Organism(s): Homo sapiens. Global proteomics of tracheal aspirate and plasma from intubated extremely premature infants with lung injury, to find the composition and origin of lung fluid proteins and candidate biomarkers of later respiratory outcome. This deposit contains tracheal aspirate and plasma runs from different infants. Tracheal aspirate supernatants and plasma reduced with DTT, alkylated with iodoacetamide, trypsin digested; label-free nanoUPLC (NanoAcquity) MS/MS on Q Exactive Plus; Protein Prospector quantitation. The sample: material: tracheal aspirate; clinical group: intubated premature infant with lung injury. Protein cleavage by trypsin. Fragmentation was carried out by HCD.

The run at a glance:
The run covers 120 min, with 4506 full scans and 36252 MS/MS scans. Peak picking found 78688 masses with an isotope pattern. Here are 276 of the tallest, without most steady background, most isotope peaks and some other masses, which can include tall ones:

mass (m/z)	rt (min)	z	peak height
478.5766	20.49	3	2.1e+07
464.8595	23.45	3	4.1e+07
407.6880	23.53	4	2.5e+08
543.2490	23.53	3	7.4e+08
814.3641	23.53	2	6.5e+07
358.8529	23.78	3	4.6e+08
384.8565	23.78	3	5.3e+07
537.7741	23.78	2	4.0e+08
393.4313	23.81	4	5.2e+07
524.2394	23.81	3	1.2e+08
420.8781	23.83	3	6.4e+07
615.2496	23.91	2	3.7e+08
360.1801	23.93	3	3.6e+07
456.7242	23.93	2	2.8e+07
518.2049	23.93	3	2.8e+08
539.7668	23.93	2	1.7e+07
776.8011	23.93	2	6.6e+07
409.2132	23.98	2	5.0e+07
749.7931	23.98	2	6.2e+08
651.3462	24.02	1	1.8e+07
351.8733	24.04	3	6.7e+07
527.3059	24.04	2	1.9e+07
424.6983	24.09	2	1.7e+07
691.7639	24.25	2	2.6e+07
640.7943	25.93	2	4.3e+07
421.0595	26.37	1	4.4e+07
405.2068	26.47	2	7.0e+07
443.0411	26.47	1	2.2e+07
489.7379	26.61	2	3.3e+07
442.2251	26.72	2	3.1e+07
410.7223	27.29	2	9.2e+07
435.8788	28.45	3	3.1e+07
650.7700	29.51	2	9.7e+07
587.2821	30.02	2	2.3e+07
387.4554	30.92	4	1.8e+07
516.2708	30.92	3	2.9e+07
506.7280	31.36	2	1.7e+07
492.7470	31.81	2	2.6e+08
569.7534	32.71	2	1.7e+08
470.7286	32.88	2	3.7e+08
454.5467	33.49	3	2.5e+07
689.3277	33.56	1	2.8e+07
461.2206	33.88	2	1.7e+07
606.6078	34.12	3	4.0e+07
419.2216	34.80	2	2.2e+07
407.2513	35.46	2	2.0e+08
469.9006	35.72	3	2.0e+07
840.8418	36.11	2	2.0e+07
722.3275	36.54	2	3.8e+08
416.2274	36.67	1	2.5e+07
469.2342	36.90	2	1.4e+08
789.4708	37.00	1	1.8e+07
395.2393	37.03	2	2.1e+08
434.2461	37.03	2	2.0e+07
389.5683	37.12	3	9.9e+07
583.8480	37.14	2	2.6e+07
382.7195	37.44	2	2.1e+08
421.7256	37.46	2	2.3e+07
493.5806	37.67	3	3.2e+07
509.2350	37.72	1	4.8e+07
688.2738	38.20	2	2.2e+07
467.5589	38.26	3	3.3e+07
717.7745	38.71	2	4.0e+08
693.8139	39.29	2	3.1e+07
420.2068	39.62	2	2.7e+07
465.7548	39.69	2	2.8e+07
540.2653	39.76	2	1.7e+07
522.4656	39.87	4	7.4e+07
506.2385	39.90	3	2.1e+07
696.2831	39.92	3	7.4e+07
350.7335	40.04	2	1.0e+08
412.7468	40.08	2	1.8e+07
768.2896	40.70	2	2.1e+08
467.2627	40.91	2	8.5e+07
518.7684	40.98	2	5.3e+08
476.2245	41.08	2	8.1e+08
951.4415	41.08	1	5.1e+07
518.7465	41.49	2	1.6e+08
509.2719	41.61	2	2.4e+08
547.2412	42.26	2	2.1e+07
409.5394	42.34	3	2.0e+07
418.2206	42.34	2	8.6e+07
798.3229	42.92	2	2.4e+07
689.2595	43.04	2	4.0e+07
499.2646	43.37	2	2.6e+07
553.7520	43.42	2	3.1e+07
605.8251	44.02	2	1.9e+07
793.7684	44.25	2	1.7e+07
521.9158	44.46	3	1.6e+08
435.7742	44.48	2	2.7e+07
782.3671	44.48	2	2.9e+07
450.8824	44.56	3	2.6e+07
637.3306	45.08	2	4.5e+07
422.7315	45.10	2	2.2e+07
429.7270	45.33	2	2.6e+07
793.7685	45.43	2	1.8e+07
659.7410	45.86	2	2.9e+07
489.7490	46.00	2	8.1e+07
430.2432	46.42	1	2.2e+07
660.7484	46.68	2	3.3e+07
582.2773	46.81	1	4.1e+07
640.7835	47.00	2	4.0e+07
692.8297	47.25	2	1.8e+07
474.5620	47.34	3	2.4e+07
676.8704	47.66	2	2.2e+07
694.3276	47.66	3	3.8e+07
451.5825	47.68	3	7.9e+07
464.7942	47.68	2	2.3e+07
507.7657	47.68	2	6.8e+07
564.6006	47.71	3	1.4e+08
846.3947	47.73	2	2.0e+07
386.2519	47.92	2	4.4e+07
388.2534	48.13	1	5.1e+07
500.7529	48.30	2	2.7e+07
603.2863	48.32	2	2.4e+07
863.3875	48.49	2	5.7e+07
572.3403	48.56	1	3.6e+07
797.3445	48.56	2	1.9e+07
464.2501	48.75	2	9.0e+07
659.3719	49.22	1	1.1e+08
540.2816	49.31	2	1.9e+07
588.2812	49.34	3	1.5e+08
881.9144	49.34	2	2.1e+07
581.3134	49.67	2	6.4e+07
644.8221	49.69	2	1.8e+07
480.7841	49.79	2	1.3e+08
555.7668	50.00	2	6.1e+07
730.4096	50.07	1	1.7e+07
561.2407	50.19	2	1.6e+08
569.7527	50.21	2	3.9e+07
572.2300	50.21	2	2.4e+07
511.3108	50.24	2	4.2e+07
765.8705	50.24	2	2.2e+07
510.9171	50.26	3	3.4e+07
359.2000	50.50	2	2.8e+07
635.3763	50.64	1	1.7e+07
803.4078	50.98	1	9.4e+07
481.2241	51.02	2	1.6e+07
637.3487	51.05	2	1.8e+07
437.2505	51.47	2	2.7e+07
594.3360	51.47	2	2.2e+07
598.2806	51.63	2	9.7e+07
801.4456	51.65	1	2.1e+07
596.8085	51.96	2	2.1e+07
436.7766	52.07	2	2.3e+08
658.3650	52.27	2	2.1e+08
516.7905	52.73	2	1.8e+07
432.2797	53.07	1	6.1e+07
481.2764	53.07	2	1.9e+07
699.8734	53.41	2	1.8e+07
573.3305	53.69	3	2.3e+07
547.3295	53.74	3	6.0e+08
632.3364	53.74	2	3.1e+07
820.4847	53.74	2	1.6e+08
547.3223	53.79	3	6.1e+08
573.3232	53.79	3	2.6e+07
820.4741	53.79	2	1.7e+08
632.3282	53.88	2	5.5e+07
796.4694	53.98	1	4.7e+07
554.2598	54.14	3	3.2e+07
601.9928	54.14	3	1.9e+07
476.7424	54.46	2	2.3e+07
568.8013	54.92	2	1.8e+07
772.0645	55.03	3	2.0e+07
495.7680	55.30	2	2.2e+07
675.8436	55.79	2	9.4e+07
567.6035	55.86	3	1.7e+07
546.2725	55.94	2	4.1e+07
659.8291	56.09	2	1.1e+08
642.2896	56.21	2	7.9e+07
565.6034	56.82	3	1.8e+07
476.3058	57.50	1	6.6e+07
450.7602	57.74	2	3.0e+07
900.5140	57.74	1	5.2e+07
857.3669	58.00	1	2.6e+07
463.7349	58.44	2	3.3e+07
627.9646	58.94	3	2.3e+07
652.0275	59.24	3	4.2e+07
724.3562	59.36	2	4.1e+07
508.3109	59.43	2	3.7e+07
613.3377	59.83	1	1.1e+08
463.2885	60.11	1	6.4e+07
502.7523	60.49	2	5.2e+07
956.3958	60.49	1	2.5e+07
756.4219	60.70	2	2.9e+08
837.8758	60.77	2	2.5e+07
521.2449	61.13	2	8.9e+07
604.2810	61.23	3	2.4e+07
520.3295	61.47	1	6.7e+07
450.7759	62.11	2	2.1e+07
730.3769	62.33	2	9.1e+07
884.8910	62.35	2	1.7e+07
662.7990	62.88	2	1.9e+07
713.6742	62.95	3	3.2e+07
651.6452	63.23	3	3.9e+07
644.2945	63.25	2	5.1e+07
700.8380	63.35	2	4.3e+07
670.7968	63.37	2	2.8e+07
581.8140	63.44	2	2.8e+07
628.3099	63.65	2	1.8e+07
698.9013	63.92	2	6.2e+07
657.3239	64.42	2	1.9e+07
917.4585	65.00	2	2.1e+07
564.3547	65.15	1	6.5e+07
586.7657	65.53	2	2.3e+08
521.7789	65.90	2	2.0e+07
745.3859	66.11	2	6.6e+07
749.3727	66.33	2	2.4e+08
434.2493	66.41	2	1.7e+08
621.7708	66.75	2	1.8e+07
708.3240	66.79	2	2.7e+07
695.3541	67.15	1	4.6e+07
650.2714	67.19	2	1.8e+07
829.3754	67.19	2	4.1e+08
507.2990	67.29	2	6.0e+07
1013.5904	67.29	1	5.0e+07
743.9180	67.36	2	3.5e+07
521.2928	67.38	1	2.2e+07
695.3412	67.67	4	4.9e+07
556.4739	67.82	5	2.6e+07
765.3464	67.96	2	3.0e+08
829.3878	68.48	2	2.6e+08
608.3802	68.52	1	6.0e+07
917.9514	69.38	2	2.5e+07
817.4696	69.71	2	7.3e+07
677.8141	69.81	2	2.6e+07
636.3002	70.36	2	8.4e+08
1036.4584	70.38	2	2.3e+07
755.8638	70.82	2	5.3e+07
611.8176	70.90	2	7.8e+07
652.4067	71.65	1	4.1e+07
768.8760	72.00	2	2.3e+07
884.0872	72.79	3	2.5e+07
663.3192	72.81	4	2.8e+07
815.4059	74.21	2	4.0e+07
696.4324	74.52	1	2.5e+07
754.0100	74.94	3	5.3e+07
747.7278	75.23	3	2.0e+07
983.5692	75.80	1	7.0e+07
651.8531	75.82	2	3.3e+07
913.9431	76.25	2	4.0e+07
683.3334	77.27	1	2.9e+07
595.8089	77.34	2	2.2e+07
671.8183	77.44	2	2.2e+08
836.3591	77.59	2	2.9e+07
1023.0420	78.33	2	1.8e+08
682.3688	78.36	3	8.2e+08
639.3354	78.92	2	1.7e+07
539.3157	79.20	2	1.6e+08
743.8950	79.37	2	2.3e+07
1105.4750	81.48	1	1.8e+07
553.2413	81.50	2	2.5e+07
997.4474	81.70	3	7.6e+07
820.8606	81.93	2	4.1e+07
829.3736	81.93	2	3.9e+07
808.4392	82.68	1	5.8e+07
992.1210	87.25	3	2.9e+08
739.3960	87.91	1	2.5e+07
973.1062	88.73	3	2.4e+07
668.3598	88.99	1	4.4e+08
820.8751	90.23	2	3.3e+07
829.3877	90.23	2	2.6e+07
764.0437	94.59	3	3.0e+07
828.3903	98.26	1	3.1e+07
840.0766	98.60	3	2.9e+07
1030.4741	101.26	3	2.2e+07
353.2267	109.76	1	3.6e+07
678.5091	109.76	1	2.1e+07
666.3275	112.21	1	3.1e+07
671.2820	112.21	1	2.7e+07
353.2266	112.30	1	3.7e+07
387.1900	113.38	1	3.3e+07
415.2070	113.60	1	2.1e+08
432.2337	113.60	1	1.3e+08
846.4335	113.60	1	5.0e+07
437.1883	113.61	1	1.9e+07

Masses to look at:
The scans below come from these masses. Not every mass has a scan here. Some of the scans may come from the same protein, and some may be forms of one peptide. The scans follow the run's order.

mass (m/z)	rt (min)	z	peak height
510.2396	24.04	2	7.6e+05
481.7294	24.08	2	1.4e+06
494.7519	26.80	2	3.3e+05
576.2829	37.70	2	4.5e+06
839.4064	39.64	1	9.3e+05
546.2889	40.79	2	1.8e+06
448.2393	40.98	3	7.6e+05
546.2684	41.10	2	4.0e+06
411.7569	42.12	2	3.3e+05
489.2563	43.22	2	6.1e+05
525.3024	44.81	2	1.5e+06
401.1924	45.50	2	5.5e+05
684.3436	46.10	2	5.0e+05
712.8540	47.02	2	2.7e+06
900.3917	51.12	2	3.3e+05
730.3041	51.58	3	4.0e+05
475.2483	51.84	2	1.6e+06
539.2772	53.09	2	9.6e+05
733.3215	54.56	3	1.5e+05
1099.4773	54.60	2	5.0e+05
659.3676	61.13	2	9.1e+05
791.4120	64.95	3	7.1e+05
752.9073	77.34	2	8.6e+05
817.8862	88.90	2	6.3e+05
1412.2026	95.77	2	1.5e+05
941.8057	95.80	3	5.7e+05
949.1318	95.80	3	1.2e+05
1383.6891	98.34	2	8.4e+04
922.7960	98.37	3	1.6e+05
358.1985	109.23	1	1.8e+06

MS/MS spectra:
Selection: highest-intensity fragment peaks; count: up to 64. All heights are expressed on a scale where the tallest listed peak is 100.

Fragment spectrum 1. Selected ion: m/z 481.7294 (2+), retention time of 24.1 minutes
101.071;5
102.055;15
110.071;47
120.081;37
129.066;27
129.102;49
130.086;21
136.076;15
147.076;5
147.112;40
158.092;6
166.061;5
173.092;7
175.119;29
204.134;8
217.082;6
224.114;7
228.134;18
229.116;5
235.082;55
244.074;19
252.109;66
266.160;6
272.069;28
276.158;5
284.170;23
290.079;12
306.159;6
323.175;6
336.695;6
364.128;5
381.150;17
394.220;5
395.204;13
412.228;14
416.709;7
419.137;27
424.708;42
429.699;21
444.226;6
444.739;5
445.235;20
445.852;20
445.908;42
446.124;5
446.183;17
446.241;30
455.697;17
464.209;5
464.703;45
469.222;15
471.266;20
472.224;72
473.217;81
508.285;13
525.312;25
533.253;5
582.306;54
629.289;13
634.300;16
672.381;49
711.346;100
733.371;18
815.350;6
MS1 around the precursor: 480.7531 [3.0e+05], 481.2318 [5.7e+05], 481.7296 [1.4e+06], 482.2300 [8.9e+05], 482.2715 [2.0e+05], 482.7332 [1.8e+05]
Assignments:
- 175.12: y1
- 306.16: y2
- 469.22: y3
- 582.31: y4
- 711.35: y5
- 424.71: y6^2
- 252.11: b2
- 381.15: b3
- 158.09: y1-NH3
- 235.08: b2-NH3
- 364.13: b3-NH3
- 224.11: a2
- 473.22: precursor-NH3^2
- 102.06: imm E
- 110.07: imm H
- 136.08: imm Y
Candidate peptides:
  NHELYMR (99%)

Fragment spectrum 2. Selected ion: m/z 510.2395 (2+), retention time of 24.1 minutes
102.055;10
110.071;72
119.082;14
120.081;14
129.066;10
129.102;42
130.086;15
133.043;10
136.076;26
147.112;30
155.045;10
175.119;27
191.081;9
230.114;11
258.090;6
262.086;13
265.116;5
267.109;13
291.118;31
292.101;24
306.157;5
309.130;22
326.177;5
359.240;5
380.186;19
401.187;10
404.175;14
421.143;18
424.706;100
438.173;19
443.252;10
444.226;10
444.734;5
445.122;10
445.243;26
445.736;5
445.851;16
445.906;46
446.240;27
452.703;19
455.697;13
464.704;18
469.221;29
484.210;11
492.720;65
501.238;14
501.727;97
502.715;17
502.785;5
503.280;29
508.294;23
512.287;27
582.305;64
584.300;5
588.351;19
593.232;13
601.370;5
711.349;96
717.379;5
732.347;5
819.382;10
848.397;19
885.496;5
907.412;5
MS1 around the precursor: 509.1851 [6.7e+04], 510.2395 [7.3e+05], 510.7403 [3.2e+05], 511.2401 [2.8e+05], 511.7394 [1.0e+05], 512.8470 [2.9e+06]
Against scan 1, this peptide measures about 57.02 Da heavier. The peaks in common include that scan's y1, y2, y3, y4, y5 and y6^2. Moved by the same mass: scan 1's b2 to 309.13 (b3 here), b3 to 438.17 (b4 here).
Assignments:
- 175.12: y1
- 306.16: y2
- 469.22: y3
- 582.31: y4
- 711.35: y5
- 424.71: y6^2
- 309.13: b3
- 438.17: b4
- 155.05: b2-NH3
- 291.12: b3-H2O
- 292.10: b3-NH3
- 421.14: b4-NH3
- 501.24: precursor-H2O^2
- 501.73: precursor-NH3^2
- 267.11: internal HE
- 102.06: imm E
- 110.07: imm H
- 136.08: imm Y
Candidate peptides:
  GNHELYMR (99%)

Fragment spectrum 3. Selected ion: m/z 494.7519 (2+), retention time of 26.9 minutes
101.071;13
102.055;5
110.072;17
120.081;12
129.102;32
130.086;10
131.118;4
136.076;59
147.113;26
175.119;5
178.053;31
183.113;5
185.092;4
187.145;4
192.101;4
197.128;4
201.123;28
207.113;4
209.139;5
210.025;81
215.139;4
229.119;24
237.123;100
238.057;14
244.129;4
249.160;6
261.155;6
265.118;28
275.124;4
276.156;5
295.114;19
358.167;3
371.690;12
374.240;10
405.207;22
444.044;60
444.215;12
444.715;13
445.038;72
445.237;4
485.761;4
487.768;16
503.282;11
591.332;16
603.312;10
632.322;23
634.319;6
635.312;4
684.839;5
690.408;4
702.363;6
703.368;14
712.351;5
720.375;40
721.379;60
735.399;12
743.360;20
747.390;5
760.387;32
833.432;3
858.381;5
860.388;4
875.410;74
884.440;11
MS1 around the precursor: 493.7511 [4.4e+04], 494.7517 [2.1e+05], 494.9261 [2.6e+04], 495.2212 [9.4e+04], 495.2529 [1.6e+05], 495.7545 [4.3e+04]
Assignments:
- 147.11: y1
- 261.16: y2
- 374.24: y3
- 503.28: y4
- 632.32: y5
- 760.39: y6
- 875.41: y7
- 229.12: b2
- 129.10: y1-H2O
- 130.09: y1-NH3
- 244.13: y2-NH3
- 743.36: y6-NH3
- 371.69: y6-H2O^2
- 858.38: y7-NH3
- 201.12: a2
- 101.07: imm Q
- 102.06: imm E
Candidate peptides:
  IDQEELNK (99%)

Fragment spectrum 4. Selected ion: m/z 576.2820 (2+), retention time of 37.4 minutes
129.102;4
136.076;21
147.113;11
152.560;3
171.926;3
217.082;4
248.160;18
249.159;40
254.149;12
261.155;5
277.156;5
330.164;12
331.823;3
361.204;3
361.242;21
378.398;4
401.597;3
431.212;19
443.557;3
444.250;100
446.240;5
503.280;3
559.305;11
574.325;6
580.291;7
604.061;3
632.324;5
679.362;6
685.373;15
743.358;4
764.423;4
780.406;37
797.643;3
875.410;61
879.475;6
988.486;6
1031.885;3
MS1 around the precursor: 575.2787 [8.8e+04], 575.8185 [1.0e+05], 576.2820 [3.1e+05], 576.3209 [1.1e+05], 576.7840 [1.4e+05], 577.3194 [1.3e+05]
Compared with scan 3, the neutral mass is about 163.06 Da heavier. Shared peaks include that scan's y1, y2, y4, y5 and y7.
Assignments:
- 147.11: y1
- 261.16: y2
- 503.28: y4
- 632.32: y5
- 875.41: y7
- 988.49: y8
- 277.16: b2
- 129.10: y1-H2O
- 743.36: y6-NH3
- 249.16: a2
- 136.08: imm Y
Candidate peptides:
  YIDQEELNK (99%)

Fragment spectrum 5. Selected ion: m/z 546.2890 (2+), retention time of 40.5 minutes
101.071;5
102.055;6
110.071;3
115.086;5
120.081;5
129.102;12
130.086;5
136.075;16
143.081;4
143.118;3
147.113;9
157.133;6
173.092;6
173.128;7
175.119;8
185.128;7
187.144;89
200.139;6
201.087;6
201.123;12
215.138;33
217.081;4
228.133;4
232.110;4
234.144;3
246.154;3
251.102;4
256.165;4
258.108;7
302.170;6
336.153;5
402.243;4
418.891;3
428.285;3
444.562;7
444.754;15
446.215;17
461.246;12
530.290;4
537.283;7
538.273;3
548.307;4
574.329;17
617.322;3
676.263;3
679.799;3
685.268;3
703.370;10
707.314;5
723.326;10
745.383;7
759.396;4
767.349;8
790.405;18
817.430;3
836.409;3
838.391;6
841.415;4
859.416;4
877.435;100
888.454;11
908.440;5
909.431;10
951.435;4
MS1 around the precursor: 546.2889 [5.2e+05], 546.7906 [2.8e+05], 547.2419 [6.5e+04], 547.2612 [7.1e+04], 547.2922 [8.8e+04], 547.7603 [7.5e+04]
Assignments:
- 175.12: y1
- 246.15: y2
- 461.25: y4
- 574.33: y5
- 703.37: y6
- 790.41: y7
- 877.44: y8
- 215.14: b2
- 302.17: b3
- 859.42: y8-H2O
- 187.14: a2
- 537.28: precursor-H2O^2
- 173.13: internal LS-CO
- 201.12: internal LS
- 217.08: internal SE
- 101.07: imm Q
- 102.06: imm E
Candidate peptides:
  TLSSELSQAR (99%)

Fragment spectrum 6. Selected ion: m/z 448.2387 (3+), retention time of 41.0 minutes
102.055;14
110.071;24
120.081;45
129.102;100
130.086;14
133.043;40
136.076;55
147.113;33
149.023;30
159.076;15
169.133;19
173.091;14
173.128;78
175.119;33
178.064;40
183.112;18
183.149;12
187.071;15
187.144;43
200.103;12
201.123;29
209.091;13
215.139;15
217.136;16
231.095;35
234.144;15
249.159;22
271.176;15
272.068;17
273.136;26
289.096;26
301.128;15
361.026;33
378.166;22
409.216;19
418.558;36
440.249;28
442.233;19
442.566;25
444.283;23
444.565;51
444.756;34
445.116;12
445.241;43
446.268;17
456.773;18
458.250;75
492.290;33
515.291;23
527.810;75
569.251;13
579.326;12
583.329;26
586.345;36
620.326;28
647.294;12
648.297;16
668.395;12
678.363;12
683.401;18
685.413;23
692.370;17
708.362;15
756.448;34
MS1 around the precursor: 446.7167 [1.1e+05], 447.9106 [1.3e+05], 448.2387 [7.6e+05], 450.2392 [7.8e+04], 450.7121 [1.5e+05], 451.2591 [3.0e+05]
Assignments:
- 175.12: y1
- 458.25: y3
- 586.35: y4
- 685.41: y5
- 756.45: y6
- 456.77: y8^2
- 492.29: y9^2
- 527.81: y10^2
- 289.10: b2
- 583.33: y11-NH3^2
- 272.07: b2-NH3
- 569.25: b6-H2O
- 133.04: a1
- 442.23: precursor-H2O^3
- 442.57: precursor-NH3^3
- 200.10: internal AAG
Candidate peptides:
  C[+57.0215]QAAGVAVKPWR (99%)

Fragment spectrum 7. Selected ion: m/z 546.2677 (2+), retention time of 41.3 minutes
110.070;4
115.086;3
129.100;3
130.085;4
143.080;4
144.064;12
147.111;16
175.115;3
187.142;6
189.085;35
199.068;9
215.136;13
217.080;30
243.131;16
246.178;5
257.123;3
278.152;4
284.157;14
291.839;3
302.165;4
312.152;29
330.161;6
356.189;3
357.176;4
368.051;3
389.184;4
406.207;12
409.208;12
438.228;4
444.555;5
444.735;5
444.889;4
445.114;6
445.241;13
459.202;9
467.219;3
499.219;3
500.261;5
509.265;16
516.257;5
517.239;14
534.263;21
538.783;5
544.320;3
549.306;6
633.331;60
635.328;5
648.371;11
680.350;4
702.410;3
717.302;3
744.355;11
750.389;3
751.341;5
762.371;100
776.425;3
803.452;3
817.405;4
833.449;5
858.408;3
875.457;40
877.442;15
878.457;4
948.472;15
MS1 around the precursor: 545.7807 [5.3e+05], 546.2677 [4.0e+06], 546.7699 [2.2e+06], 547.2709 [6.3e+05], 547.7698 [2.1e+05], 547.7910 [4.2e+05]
Assignments:
- 147.11: y1
- 278.15: y2
- 406.21: y3
- 534.26: y4
- 633.33: y5
- 762.37: y6
- 875.46: y7
- 438.23: y7^2
- 217.08: b2
- 330.16: b3
- 459.20: b4
- 129.10: y1-H2O
- 130.09: y1-NH3
- 389.18: y3-NH3
- 516.26: y4-H2O
- 517.24: y4-NH3
- 744.36: y6-H2O
- 199.07: b2-H2O
- 312.15: b3-H2O
- 189.09: a2
- 302.17: a3
- 187.14: internal TI-CO
- 215.14: internal TI
- 243.13: internal IE
- 257.12: internal QQ
- 356.19: internal VQQ
Candidate peptides:
  DTIEVQQMK (99%)

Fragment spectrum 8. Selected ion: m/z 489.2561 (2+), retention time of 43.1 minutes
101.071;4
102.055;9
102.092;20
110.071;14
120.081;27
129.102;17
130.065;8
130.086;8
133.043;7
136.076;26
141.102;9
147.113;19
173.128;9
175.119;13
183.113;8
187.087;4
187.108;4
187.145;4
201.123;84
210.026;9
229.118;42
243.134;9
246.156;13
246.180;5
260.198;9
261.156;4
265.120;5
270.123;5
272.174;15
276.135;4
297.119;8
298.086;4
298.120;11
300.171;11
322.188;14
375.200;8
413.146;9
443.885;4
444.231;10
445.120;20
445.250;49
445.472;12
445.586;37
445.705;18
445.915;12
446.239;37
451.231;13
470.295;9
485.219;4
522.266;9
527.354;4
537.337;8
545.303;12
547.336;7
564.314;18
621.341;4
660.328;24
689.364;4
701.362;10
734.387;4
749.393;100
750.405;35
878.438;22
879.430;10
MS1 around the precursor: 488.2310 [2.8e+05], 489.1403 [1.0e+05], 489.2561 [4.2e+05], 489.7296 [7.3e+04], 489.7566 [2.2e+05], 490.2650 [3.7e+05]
Assignments:
- 175.12: y1
- 322.19: y2
- 451.23: y3
- 564.31: y4
- 749.39: y6
- 375.20: y6^2
- 878.44: y7
- 229.12: b2
- 201.12: a2
- 101.07: imm Q
- 102.06: imm E
- 120.08: imm F
Candidate peptides:
  VEGQLEFR (99%)

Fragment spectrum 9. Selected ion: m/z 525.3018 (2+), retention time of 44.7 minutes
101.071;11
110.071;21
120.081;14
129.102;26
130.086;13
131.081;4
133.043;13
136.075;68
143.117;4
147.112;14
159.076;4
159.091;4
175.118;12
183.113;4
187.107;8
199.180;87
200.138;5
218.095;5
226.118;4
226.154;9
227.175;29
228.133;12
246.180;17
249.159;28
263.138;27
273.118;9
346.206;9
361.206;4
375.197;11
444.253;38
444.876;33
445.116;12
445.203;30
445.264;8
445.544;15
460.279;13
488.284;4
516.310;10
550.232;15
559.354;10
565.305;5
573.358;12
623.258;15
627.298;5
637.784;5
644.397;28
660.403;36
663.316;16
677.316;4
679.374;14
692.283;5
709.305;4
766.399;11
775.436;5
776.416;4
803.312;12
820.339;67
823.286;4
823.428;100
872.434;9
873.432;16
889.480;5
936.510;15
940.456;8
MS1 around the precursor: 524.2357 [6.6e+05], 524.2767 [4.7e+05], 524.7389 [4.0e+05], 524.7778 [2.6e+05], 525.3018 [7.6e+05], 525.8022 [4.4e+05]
Assignments:
- 147.11: y1
- 346.21: y3
- 516.31: y5
- 679.37: y6
- 766.40: y7
- 823.43: y8
- 936.51: y9
- 227.18: b2
- 129.10: y1-H2O
- 130.09: y1-NH3
- 200.14: y2-H2O
- 375.20: y7-NH3^2
- 199.18: a2
- 101.07: imm Q
- 136.08: imm Y
Candidate peptides:
  LLGSYAVQAK (99%)

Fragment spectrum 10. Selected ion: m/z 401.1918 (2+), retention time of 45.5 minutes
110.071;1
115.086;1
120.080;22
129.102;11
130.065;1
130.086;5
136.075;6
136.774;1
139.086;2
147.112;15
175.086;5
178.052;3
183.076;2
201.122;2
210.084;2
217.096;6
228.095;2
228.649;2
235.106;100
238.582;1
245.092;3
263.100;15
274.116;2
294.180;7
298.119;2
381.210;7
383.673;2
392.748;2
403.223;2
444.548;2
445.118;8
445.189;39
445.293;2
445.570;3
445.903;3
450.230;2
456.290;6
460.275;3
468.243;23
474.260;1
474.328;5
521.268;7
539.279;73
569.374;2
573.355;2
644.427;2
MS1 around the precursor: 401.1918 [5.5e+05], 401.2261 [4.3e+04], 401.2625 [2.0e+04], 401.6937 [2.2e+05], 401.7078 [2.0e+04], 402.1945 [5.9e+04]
Assignments:
- 147.11: y1
- 294.18: y2
- 381.21: y3
- 468.24: y4
- 539.28: y5
- 263.10: b2
- 129.10: y1-H2O
- 130.09: y1-NH3
- 450.23: y4-H2O
- 521.27: y5-H2O
- 245.09: b2-H2O
- 235.11: a2
- 120.08: imm F
Candidate peptides:
  DFASSFK (99%)

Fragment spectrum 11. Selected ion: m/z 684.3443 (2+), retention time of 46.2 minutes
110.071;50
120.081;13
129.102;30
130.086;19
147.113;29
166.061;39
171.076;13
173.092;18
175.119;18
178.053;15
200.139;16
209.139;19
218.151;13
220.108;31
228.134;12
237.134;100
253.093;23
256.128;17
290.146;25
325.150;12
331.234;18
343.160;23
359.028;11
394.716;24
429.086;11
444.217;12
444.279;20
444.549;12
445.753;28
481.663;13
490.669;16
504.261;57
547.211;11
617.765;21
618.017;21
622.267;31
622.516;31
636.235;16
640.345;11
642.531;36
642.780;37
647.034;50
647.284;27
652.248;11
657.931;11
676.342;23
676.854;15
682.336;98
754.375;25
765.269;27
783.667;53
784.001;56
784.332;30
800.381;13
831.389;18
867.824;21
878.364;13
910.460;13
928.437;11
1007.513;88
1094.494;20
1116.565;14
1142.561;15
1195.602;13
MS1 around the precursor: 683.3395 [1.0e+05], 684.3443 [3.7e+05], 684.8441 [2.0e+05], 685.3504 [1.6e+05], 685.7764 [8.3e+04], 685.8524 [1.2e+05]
Assignments:
- 175.12: y1
- 754.38: y6
- 910.46: y8
- 1007.51: y9
- 504.26: y9^2
- 1195.60: y11
- 173.09: b2
- 256.13: b3-H2O
- 343.16: b4-H2O
Candidate peptides:
  ATTSPGVYELSSR (80%)
  something else (20%)

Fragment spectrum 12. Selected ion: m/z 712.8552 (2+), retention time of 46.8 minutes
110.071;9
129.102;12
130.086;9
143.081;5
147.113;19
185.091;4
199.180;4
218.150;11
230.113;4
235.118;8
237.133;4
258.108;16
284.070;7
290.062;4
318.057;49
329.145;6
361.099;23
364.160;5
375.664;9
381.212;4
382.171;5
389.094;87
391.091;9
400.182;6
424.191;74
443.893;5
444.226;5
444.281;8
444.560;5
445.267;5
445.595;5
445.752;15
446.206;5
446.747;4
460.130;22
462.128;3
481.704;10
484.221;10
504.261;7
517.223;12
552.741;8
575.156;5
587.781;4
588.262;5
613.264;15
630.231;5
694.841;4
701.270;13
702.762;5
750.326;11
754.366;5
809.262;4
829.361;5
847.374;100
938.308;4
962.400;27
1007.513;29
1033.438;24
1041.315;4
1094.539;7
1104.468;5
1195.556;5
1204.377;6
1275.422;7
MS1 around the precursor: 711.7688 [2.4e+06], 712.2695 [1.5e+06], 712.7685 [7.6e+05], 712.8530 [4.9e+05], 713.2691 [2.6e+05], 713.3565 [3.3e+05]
Assignments:
- 754.37: y6
- 1007.51: y9
- 504.26: y9^2
- 1094.54: y10
- 230.11: b3
- 400.18: b5-H2O
Candidate peptides:
  GATTSPGVYELSSR (90%)

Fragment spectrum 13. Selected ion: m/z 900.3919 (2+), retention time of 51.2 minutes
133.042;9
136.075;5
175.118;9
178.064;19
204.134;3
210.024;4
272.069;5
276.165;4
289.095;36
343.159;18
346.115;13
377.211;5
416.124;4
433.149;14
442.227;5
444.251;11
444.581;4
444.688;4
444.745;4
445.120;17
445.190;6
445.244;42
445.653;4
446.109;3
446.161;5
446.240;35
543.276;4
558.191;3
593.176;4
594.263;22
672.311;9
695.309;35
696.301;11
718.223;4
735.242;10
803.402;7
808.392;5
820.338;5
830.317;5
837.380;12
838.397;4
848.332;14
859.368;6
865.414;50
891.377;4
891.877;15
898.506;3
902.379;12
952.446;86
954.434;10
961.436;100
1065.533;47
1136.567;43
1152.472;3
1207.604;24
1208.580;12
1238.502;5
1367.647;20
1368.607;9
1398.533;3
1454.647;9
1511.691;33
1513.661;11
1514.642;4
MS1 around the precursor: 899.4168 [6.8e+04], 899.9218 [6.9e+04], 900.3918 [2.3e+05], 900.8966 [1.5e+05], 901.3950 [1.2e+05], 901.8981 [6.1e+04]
Assignments:
- 175.12: y1
- 276.17: y2
- 377.21: y3
- 594.26: y5
- 695.31: y6
- 808.39: y7
- 865.41: y8
- 952.45: y9
- 1065.53: y10
- 1136.57: y11
- 1207.60: y12
- 1367.65: y13
- 1454.65: y14
- 1511.69: y15
- 289.10: b2
- 346.12: b3
- 433.15: b4
- 593.18: b5
- 735.24: b7
- 848.33: b8
- 272.07: b2-NH3
- 416.12: b4-NH3
- 718.22: b7-NH3
- 830.32: b8-H2O
- 133.04: a1
- 820.34: a8
- 891.38: precursor-H2O^2
- 891.88: precursor-NH3^2
Candidate peptides:
  C[+57.0215]QGSC[+57.0215]AALSGLTGC[+57.0215]TTR (99%)

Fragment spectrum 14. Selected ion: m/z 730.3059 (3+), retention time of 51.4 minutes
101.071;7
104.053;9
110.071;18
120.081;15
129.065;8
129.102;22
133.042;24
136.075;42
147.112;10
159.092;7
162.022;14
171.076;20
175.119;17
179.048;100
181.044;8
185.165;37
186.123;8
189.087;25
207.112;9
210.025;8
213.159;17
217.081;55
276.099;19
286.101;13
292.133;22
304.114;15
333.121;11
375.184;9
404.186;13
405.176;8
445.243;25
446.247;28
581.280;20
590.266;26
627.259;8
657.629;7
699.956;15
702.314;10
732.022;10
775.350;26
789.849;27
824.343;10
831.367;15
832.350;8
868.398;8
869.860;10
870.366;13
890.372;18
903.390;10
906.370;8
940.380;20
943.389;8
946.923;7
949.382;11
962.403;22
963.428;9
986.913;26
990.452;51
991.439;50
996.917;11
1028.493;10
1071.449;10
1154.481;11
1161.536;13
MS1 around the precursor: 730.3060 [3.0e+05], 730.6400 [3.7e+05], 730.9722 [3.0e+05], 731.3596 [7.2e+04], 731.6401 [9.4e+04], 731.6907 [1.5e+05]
Assignments:
- 179.05: y1
- 292.13: y2
- 903.39: y7
- 1071.45: y9
- 789.85: y13^2
- 869.86: y14^2
- 943.39: y15^2
- 986.91: y16^2
- 217.08: b2
- 304.11: b3
- 824.34: b14^2
- 949.38: b16^2
- 286.10: b3-H2O
- 940.38: b8-H2O
- 996.92: b17-H2O^2
- 189.09: a2
- 110.07: imm H
- 120.08: imm F
- 133.04: imm C(cam)
- 136.08: imm Y
- 870.37: y14^2 M+1
Candidate peptides:
  TDSFC[+57.0215]PLHC[+57.0215]PAHSHYSIC[+57.0215] (99%)

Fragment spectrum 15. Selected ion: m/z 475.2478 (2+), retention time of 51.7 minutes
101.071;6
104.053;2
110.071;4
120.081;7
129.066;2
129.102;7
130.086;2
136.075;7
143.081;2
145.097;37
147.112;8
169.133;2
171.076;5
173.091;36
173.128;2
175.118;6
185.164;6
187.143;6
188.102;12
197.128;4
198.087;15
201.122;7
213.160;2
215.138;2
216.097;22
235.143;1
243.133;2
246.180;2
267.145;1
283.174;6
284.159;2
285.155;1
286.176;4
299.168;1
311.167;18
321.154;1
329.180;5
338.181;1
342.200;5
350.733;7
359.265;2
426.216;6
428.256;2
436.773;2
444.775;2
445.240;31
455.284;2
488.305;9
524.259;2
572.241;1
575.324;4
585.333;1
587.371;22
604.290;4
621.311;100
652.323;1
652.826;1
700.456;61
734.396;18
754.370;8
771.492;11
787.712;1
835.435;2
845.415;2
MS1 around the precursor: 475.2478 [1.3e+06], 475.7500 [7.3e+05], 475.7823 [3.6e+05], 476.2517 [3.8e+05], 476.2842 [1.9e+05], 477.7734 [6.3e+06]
Assignments:
- 175.12: y1
- 338.18: y2
- 524.26: y3
- 621.31: y4
- 734.40: y5
- 835.44: y6
- 216.10: b2
- 329.18: b3
- 321.15: y2-NH3
- 604.29: y4-NH3
- 198.09: b2-H2O
- 188.10: a2
- 136.08: imm Y
Candidate peptides:
  NTIPWYR (99%)

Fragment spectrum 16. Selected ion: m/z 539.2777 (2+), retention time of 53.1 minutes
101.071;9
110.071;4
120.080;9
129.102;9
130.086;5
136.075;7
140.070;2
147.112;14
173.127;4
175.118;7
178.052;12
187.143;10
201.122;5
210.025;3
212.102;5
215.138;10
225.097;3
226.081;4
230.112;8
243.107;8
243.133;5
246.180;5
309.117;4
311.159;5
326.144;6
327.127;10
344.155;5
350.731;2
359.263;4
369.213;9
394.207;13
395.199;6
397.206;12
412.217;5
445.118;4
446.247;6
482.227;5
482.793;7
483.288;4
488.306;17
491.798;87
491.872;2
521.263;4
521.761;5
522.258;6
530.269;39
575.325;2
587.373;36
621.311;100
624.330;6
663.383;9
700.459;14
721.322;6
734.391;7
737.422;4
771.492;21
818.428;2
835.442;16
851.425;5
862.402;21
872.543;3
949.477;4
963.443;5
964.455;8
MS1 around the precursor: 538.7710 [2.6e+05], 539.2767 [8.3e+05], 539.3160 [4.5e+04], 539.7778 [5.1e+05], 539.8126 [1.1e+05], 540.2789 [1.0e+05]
Relative to scan 15, the neutral mass is about 128.06 Da heavier. Recurring here: that scan's y1, y4, y5 and y6. Shifted by that mass: that scan's b2 to 344.16 (b3 here).
Assignments:
- 175.12: y1
- 621.31: y4
- 311.16: y4^2
- 734.39: y5
- 835.44: y6
- 949.48: y7
- 243.11: b2
- 344.16: b3
- 225.10: b2-H2O
- 226.08: b2-NH3
- 326.14: b3-H2O
- 327.13: b3-NH3
- 101.07: a1
- 530.27: precursor-H2O^2
- 136.08: imm Y
Candidate peptides:
  QNTIPWYR (99%)

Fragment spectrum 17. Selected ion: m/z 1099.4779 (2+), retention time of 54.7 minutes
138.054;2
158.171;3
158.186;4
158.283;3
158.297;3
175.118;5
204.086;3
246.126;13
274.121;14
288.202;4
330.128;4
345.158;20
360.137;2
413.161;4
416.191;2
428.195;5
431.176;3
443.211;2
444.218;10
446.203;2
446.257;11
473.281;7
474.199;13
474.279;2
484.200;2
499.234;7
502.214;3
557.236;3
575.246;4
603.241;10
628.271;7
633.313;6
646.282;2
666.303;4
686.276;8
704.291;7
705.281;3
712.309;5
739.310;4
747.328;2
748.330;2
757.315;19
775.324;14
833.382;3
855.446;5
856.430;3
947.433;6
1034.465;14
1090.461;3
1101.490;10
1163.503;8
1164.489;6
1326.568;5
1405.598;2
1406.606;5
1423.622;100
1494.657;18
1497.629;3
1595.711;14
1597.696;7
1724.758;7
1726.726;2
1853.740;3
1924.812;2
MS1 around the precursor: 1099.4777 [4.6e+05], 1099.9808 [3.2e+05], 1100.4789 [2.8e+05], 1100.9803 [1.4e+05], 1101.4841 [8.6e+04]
Assignments:
- 175.12: y1
- 288.20: y2
- 473.28: y4
- 633.31: y5
- 833.38: y7
- 947.43: y8
- 1034.47: y9
- 1163.50: y10
- 1326.57: y11
- 1423.62: y12
- 712.31: y12^2
- 1494.66: y13
- 1595.71: y14
- 1724.76: y15
- 1924.81: y17
- 274.12: b2
- 345.16: b3
- 474.20: b4
- 603.24: b5
- 704.29: b6
- 775.32: b7
- 1164.49: b10
- 1405.60: y12-H2O
- 1406.61: y12-NH3
- 686.28: b6-H2O
- 757.32: b7-H2O
- 246.13: a2
- 446.20: a4
- 575.25: a5
- 747.33: a7
- 1090.46: precursor-H2O^2
- 330.13: internal AEE
- 360.14: internal EET
- 431.18: internal AEET
- 443.21: internal LAEE
Candidate peptides:
  C[+57.0215]LAEETAPYESNEAC[+57.0215]GQLR (99%)

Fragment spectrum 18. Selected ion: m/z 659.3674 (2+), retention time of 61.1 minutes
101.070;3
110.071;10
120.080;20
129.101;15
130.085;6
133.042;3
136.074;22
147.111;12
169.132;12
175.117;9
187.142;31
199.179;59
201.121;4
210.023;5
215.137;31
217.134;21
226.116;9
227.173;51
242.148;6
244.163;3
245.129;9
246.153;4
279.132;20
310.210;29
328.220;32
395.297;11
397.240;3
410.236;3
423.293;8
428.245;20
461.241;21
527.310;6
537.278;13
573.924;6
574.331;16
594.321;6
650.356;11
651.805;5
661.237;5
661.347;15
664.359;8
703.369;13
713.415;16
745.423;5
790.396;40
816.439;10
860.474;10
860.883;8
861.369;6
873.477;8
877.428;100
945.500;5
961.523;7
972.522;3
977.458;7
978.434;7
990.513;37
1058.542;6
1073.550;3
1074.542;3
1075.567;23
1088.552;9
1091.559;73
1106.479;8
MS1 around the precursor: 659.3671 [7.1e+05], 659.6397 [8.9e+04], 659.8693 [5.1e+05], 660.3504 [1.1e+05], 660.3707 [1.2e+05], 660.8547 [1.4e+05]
Against scan 5, this peptide measures about 226.16 Da heavier. The peaks in common include scan 5's y1, y2, y4, y5, y6, y7 and y8.
Assignments:
- 175.12: y1
- 246.15: y2
- 461.24: y4
- 574.33: y5
- 703.37: y6
- 790.40: y7
- 877.43: y8
- 990.51: y9
- 1091.56: y10
- 227.17: b2
- 328.22: b3
- 1073.55: y10-H2O
- 1074.54: y10-NH3
- 537.28: y10-H2O^2
- 310.21: b3-H2O
- 423.29: b4-H2O
- 199.18: a2
- 650.36: precursor-H2O^2
- 187.14: internal LT-CO
- 201.12: internal LS
- 215.14: internal LT
- 101.07: imm Q
Candidate peptides:
  LLTLSSELSQAR (99%)

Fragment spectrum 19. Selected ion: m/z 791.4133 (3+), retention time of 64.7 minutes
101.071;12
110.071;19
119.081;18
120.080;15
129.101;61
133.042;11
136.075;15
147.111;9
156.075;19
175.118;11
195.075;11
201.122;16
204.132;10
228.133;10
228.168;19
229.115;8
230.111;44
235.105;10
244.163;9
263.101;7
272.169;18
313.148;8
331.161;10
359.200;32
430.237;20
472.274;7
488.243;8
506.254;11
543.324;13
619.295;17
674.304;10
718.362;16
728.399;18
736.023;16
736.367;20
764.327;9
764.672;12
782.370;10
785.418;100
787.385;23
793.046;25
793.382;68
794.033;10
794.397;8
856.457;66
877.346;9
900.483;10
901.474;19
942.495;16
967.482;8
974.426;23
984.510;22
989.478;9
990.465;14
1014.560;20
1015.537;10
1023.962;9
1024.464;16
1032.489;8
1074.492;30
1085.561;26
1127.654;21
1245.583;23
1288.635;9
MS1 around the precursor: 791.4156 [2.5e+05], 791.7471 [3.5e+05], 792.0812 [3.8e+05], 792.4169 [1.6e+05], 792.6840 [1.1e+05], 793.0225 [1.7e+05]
Assignments:
- 175.12: y1
- 272.17: y2
- 359.20: y3
- 430.24: y4
- 543.32: y5
- 728.40: y7
- 785.42: y8
- 856.46: y9
- 984.51: y10
- 1085.56: y11
- 1245.58: y12
- 228.17: b2
- 901.47: b8
- 1014.56: b9
- 794.40: b14^2
- 967.48: y10-NH3
- 228.13: b4-NH3^2
- 674.30: internal PFTEAQ
- 101.07: imm Q
- 120.08: imm F
- 133.04: imm C(cam)
Candidate peptides:
  VKPFTEAQLLC[+57.0215]TQAGGQLASPR (99%)

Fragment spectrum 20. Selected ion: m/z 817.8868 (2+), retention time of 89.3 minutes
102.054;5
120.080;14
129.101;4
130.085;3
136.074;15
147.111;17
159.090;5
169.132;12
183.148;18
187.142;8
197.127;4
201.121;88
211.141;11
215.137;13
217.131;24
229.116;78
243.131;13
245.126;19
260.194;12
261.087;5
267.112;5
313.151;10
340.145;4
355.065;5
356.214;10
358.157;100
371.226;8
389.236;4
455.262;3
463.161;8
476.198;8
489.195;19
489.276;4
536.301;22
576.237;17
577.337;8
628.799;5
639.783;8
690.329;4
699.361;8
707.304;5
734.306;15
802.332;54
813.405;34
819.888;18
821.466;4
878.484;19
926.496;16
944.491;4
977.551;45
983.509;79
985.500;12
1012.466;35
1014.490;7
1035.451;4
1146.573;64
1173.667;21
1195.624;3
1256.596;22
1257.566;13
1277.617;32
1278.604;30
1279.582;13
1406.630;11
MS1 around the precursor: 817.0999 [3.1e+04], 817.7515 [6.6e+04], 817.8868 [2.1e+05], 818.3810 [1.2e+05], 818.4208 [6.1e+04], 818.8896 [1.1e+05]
Assignments:
- 147.11: y1
- 260.19: y2
- 389.24: y3
- 536.30: y4
- 699.36: y5
- 813.41: y6
- 926.50: y7
- 983.51: y8
- 1146.57: y9
- 1277.62: y10
- 229.12: b2
- 358.16: b3
- 489.20: b4
- 129.10: y1-H2O
- 130.09: y1-NH3
- 371.23: y3-H2O
- 340.15: b3-H2O
- 201.12: a2
- 215.14: internal LE-CO
- 243.13: internal LE
- 261.09: internal EM
- 102.05: imm E
- 120.08: imm F
- 136.07: imm Y
Candidate peptides:
  DLEMYGINYFEIK (99%)

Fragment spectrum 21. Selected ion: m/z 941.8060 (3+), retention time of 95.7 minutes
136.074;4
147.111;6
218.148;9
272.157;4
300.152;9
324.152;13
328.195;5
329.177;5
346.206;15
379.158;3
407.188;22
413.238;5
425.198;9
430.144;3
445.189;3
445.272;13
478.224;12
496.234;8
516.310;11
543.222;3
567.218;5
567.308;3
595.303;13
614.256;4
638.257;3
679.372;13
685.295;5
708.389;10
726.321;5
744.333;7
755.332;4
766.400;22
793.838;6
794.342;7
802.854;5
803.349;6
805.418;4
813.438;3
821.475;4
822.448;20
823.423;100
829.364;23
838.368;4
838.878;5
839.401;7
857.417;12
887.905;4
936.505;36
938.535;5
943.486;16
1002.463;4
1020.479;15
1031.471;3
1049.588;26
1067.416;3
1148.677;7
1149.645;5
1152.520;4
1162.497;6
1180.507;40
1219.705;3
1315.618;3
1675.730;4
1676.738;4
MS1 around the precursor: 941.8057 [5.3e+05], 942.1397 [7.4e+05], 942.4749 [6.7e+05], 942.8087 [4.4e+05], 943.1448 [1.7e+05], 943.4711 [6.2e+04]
Relative to scan 9, the neutral mass is about 1773.81 Da heavier. Shared peaks include scan 9's y1, y3, y5, y6, y7, y8 and y9.
Assignments:
- 147.11: y1
- 218.15: y2
- 346.21: y3
- 445.27: y4
- 516.31: y5
- 679.37: y6
- 766.40: y7
- 823.42: y8
- 936.51: y9
- 1049.59: y10
- 822.45: y16^2
- 300.15: b3
- 413.24: b4
- 744.33: b7
- 857.42: b8
- 1020.48: b9
- 1180.51: b10
- 1675.73: b15
- 328.20: y3-H2O
- 329.18: y3-NH3
- 805.42: y8-H2O
- 813.44: y16-H2O^2
- 726.32: b7-H2O
- 839.40: b8-H2O
- 1002.46: b9-H2O
- 1162.50: b10-H2O
- 272.16: a3
- 1152.52: a10
- 324.15: internal PPE
- 379.16: internal GSYA
- 425.20: internal PPET
- 445.19: internal LSDE
- 496.23: internal PPETA
- 595.30: internal PPETAV
- 136.07: imm Y
- 1676.74: b15 M+1
Candidate peptides:
  EGILSDEIYC[+57.0215]PPETAVLLGSYAVQAK (99%)

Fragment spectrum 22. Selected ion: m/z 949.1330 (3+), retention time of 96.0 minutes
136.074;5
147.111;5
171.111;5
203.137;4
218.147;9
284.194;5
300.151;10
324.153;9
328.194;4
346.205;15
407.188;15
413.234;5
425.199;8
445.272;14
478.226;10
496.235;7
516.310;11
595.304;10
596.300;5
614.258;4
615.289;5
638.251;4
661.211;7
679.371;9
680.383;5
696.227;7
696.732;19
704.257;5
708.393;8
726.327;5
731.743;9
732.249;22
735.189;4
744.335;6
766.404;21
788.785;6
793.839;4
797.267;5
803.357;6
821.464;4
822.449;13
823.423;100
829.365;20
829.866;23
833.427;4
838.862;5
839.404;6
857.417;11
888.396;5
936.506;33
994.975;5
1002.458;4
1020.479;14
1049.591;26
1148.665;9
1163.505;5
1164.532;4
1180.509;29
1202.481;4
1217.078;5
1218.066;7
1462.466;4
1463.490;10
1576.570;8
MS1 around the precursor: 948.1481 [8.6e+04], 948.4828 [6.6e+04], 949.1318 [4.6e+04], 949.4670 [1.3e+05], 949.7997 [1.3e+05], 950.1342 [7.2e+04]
Against scan 21, the neutral mass is about 21.98 Da heavier. The peaks in common include that scan's y3, y4, y5, y6, y7, y8, y9 and y10. Moved by the same mass, divided by the ion's charge: scan 21's y16^2 to 833.43.
Assignments:
- 147.11: y1
- 218.15: y2
- 346.21: y3
- 445.27: y4
- 516.31: y5
- 679.37: y6
- 766.40: y7
- 823.42: y8
- 936.51: y9
- 1049.59: y10
- 1148.67: y11
- 833.43: y16^2
- 994.98: y18^2
- 1217.08: y22^2
- 300.15: b3
- 413.23: b4
- 615.29: b6
- 744.34: b7
- 857.42: b8
- 1020.48: b9
- 1180.51: b10
- 328.19: y3-H2O
- 726.33: b7-H2O
- 839.40: b8-H2O
- 1002.46: b9-H2O
- 171.11: internal GI
- 284.19: internal GIL
- 136.07: imm Y
Candidate peptides:
  EGILSDEIYC[+57.0215]PPETAVLLGSYAVQAK + a sodium ion in place of a proton (+21.982 Da) (site open) (90%)

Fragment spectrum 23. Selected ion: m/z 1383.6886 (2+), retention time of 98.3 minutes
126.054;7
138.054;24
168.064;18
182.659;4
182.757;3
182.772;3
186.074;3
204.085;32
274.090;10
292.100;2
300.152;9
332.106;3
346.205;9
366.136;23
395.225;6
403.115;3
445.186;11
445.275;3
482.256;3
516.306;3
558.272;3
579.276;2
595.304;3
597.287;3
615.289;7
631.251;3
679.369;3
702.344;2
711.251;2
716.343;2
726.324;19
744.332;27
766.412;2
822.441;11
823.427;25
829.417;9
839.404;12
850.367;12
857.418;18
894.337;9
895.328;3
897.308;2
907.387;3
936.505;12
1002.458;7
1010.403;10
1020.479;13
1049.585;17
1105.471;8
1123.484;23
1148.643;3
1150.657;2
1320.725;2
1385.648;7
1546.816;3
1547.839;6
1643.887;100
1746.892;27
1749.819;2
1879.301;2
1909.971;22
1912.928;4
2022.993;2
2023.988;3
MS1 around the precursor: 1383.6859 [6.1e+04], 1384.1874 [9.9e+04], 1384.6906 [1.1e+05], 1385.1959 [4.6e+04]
Against scan 21, the neutral mass is about 57.03 Da lighter. Shared peaks include that scan's y4, y5, y6, y7, y8, y9, y10 and y16^2. Moved by the same mass: scan 21's b10 to 1123.48.
Assignments:
- 346.21: y3
- 445.28: y4
- 516.31: y5
- 679.37: y6
- 766.41: y7
- 823.43: y8
- 936.51: y9
- 1049.59: y10
- 1148.64: y11
- 1320.73: y13
- 1546.82: y15
- 1643.89: y16
- 822.44: y16^2
- 1746.89: y17
- 1909.97: y18
- 300.15: b3
- 615.29: b6
- 744.33: b7
- 857.42: b8
- 1020.48: b9
- 1123.48: b10
- 395.23: b4-H2O
- 482.26: b5-H2O
- 597.29: b6-H2O
- 726.32: b7-H2O
- 839.40: b8-H2O
- 1002.46: b9-H2O
- 1105.47: b10-H2O
- 716.34: a7
- 829.42: a8
- 332.11: internal SDE
- 445.19: internal LSDE
- 595.30: internal PPETAV
Candidate peptides:
  EGILSDEIYCPPETAVLLGSYAVQAK (99%)

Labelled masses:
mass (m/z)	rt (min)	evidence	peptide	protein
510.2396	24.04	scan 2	GNHELYMR	EZR (or a close relative)
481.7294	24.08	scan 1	NHELYMR	EZR (or a close relative)
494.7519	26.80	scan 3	IDQEELNK	HSP90AA1 (or a close relative)
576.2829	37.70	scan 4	YIDQEELNK	HSP90AA1 (or a close relative)
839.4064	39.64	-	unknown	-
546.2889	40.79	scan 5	TLSSELSQAR	EZR
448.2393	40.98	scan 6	C[+57.0215]QAAGVAVKPWR	FCGBP
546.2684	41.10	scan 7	DTIEVQQMK	EZR (or a close relative)
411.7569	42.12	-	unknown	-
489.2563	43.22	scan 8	VEGQLEFR	HSP90AA1 (or a close relative)
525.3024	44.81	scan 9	LLGSYAVQAK	EZR
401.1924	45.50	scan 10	DFASSFK	CIB1
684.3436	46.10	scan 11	ATTSPGVYELSSR (uncertain)	FCGBP, if the peptide is right
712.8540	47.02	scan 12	GATTSPGVYELSSR	FCGBP
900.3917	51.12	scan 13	C[+57.0215]QGSC[+57.0215]AALSGLTGC[+57.0215]TTR	FCGBP
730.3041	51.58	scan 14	TDSFC[+57.0215]PLHC[+57.0215]PAHSHYSIC[+57.0215]	FCGBP
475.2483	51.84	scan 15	NTIPWYR	FCGBP
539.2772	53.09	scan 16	QNTIPWYR	FCGBP
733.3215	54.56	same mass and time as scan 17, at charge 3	C[+57.0215]LAEETAPYESNEAC[+57.0215]GQLR	FCGBP
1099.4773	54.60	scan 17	C[+57.0215]LAEETAPYESNEAC[+57.0215]GQLR	FCGBP
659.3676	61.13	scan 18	LLTLSSELSQAR	EZR
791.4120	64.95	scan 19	VKPFTEAQLLC[+57.0215]TQAGGQLASPR	SFTPD
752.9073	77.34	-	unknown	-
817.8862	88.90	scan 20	DLEMYGINYFEIK	EZR
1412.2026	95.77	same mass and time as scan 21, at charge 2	EGILSDEIYC[+57.0215]PPETAVLLGSYAVQAK	EZR
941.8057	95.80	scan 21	EGILSDEIYC[+57.0215]PPETAVLLGSYAVQAK	EZR
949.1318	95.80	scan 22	EGILSDEIYC[+57.0215]PPETAVLLGSYAVQAK and a sodium ion in place of a proton (+21.982 Da), position not fixed by the fragments	EZR
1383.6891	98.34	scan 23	EGILSDEIYCPPETAVLLGSYAVQAK	EZR
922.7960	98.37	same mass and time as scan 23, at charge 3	EGILSDEIYCPPETAVLLGSYAVQAK	EZR
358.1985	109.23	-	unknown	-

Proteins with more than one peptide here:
- Scans 1, 2, 5, 7, 9, 18, 20, 21, 22 and 23: 8 peptides of Ezrin (EZR, P15311). These scans cover residues 108-133, 197-209, 286-293, 298-306 and 531-542 of its 586 residues. 3 of the peptides could also come from a close relative.
- Scans 3, 4 and 8: 3 peptides of Heat shock protein HSP 90-alpha (HSP90AA1, P07900). These scans cover residues 284-292 and 331-338 of its 732 residues. Each could also come from a close relative.
- Scans 6, 12, 13, 14, 15, 16 and 17: 7 peptides of IgGFc-binding protein (FCGBP, Q9Y6R7). These scans cover residues 5036-5054, 5101-5130, 5134-5150, 5251-5264 and 5269-5276 of its 5405 residues. Scan 11 may belong here too.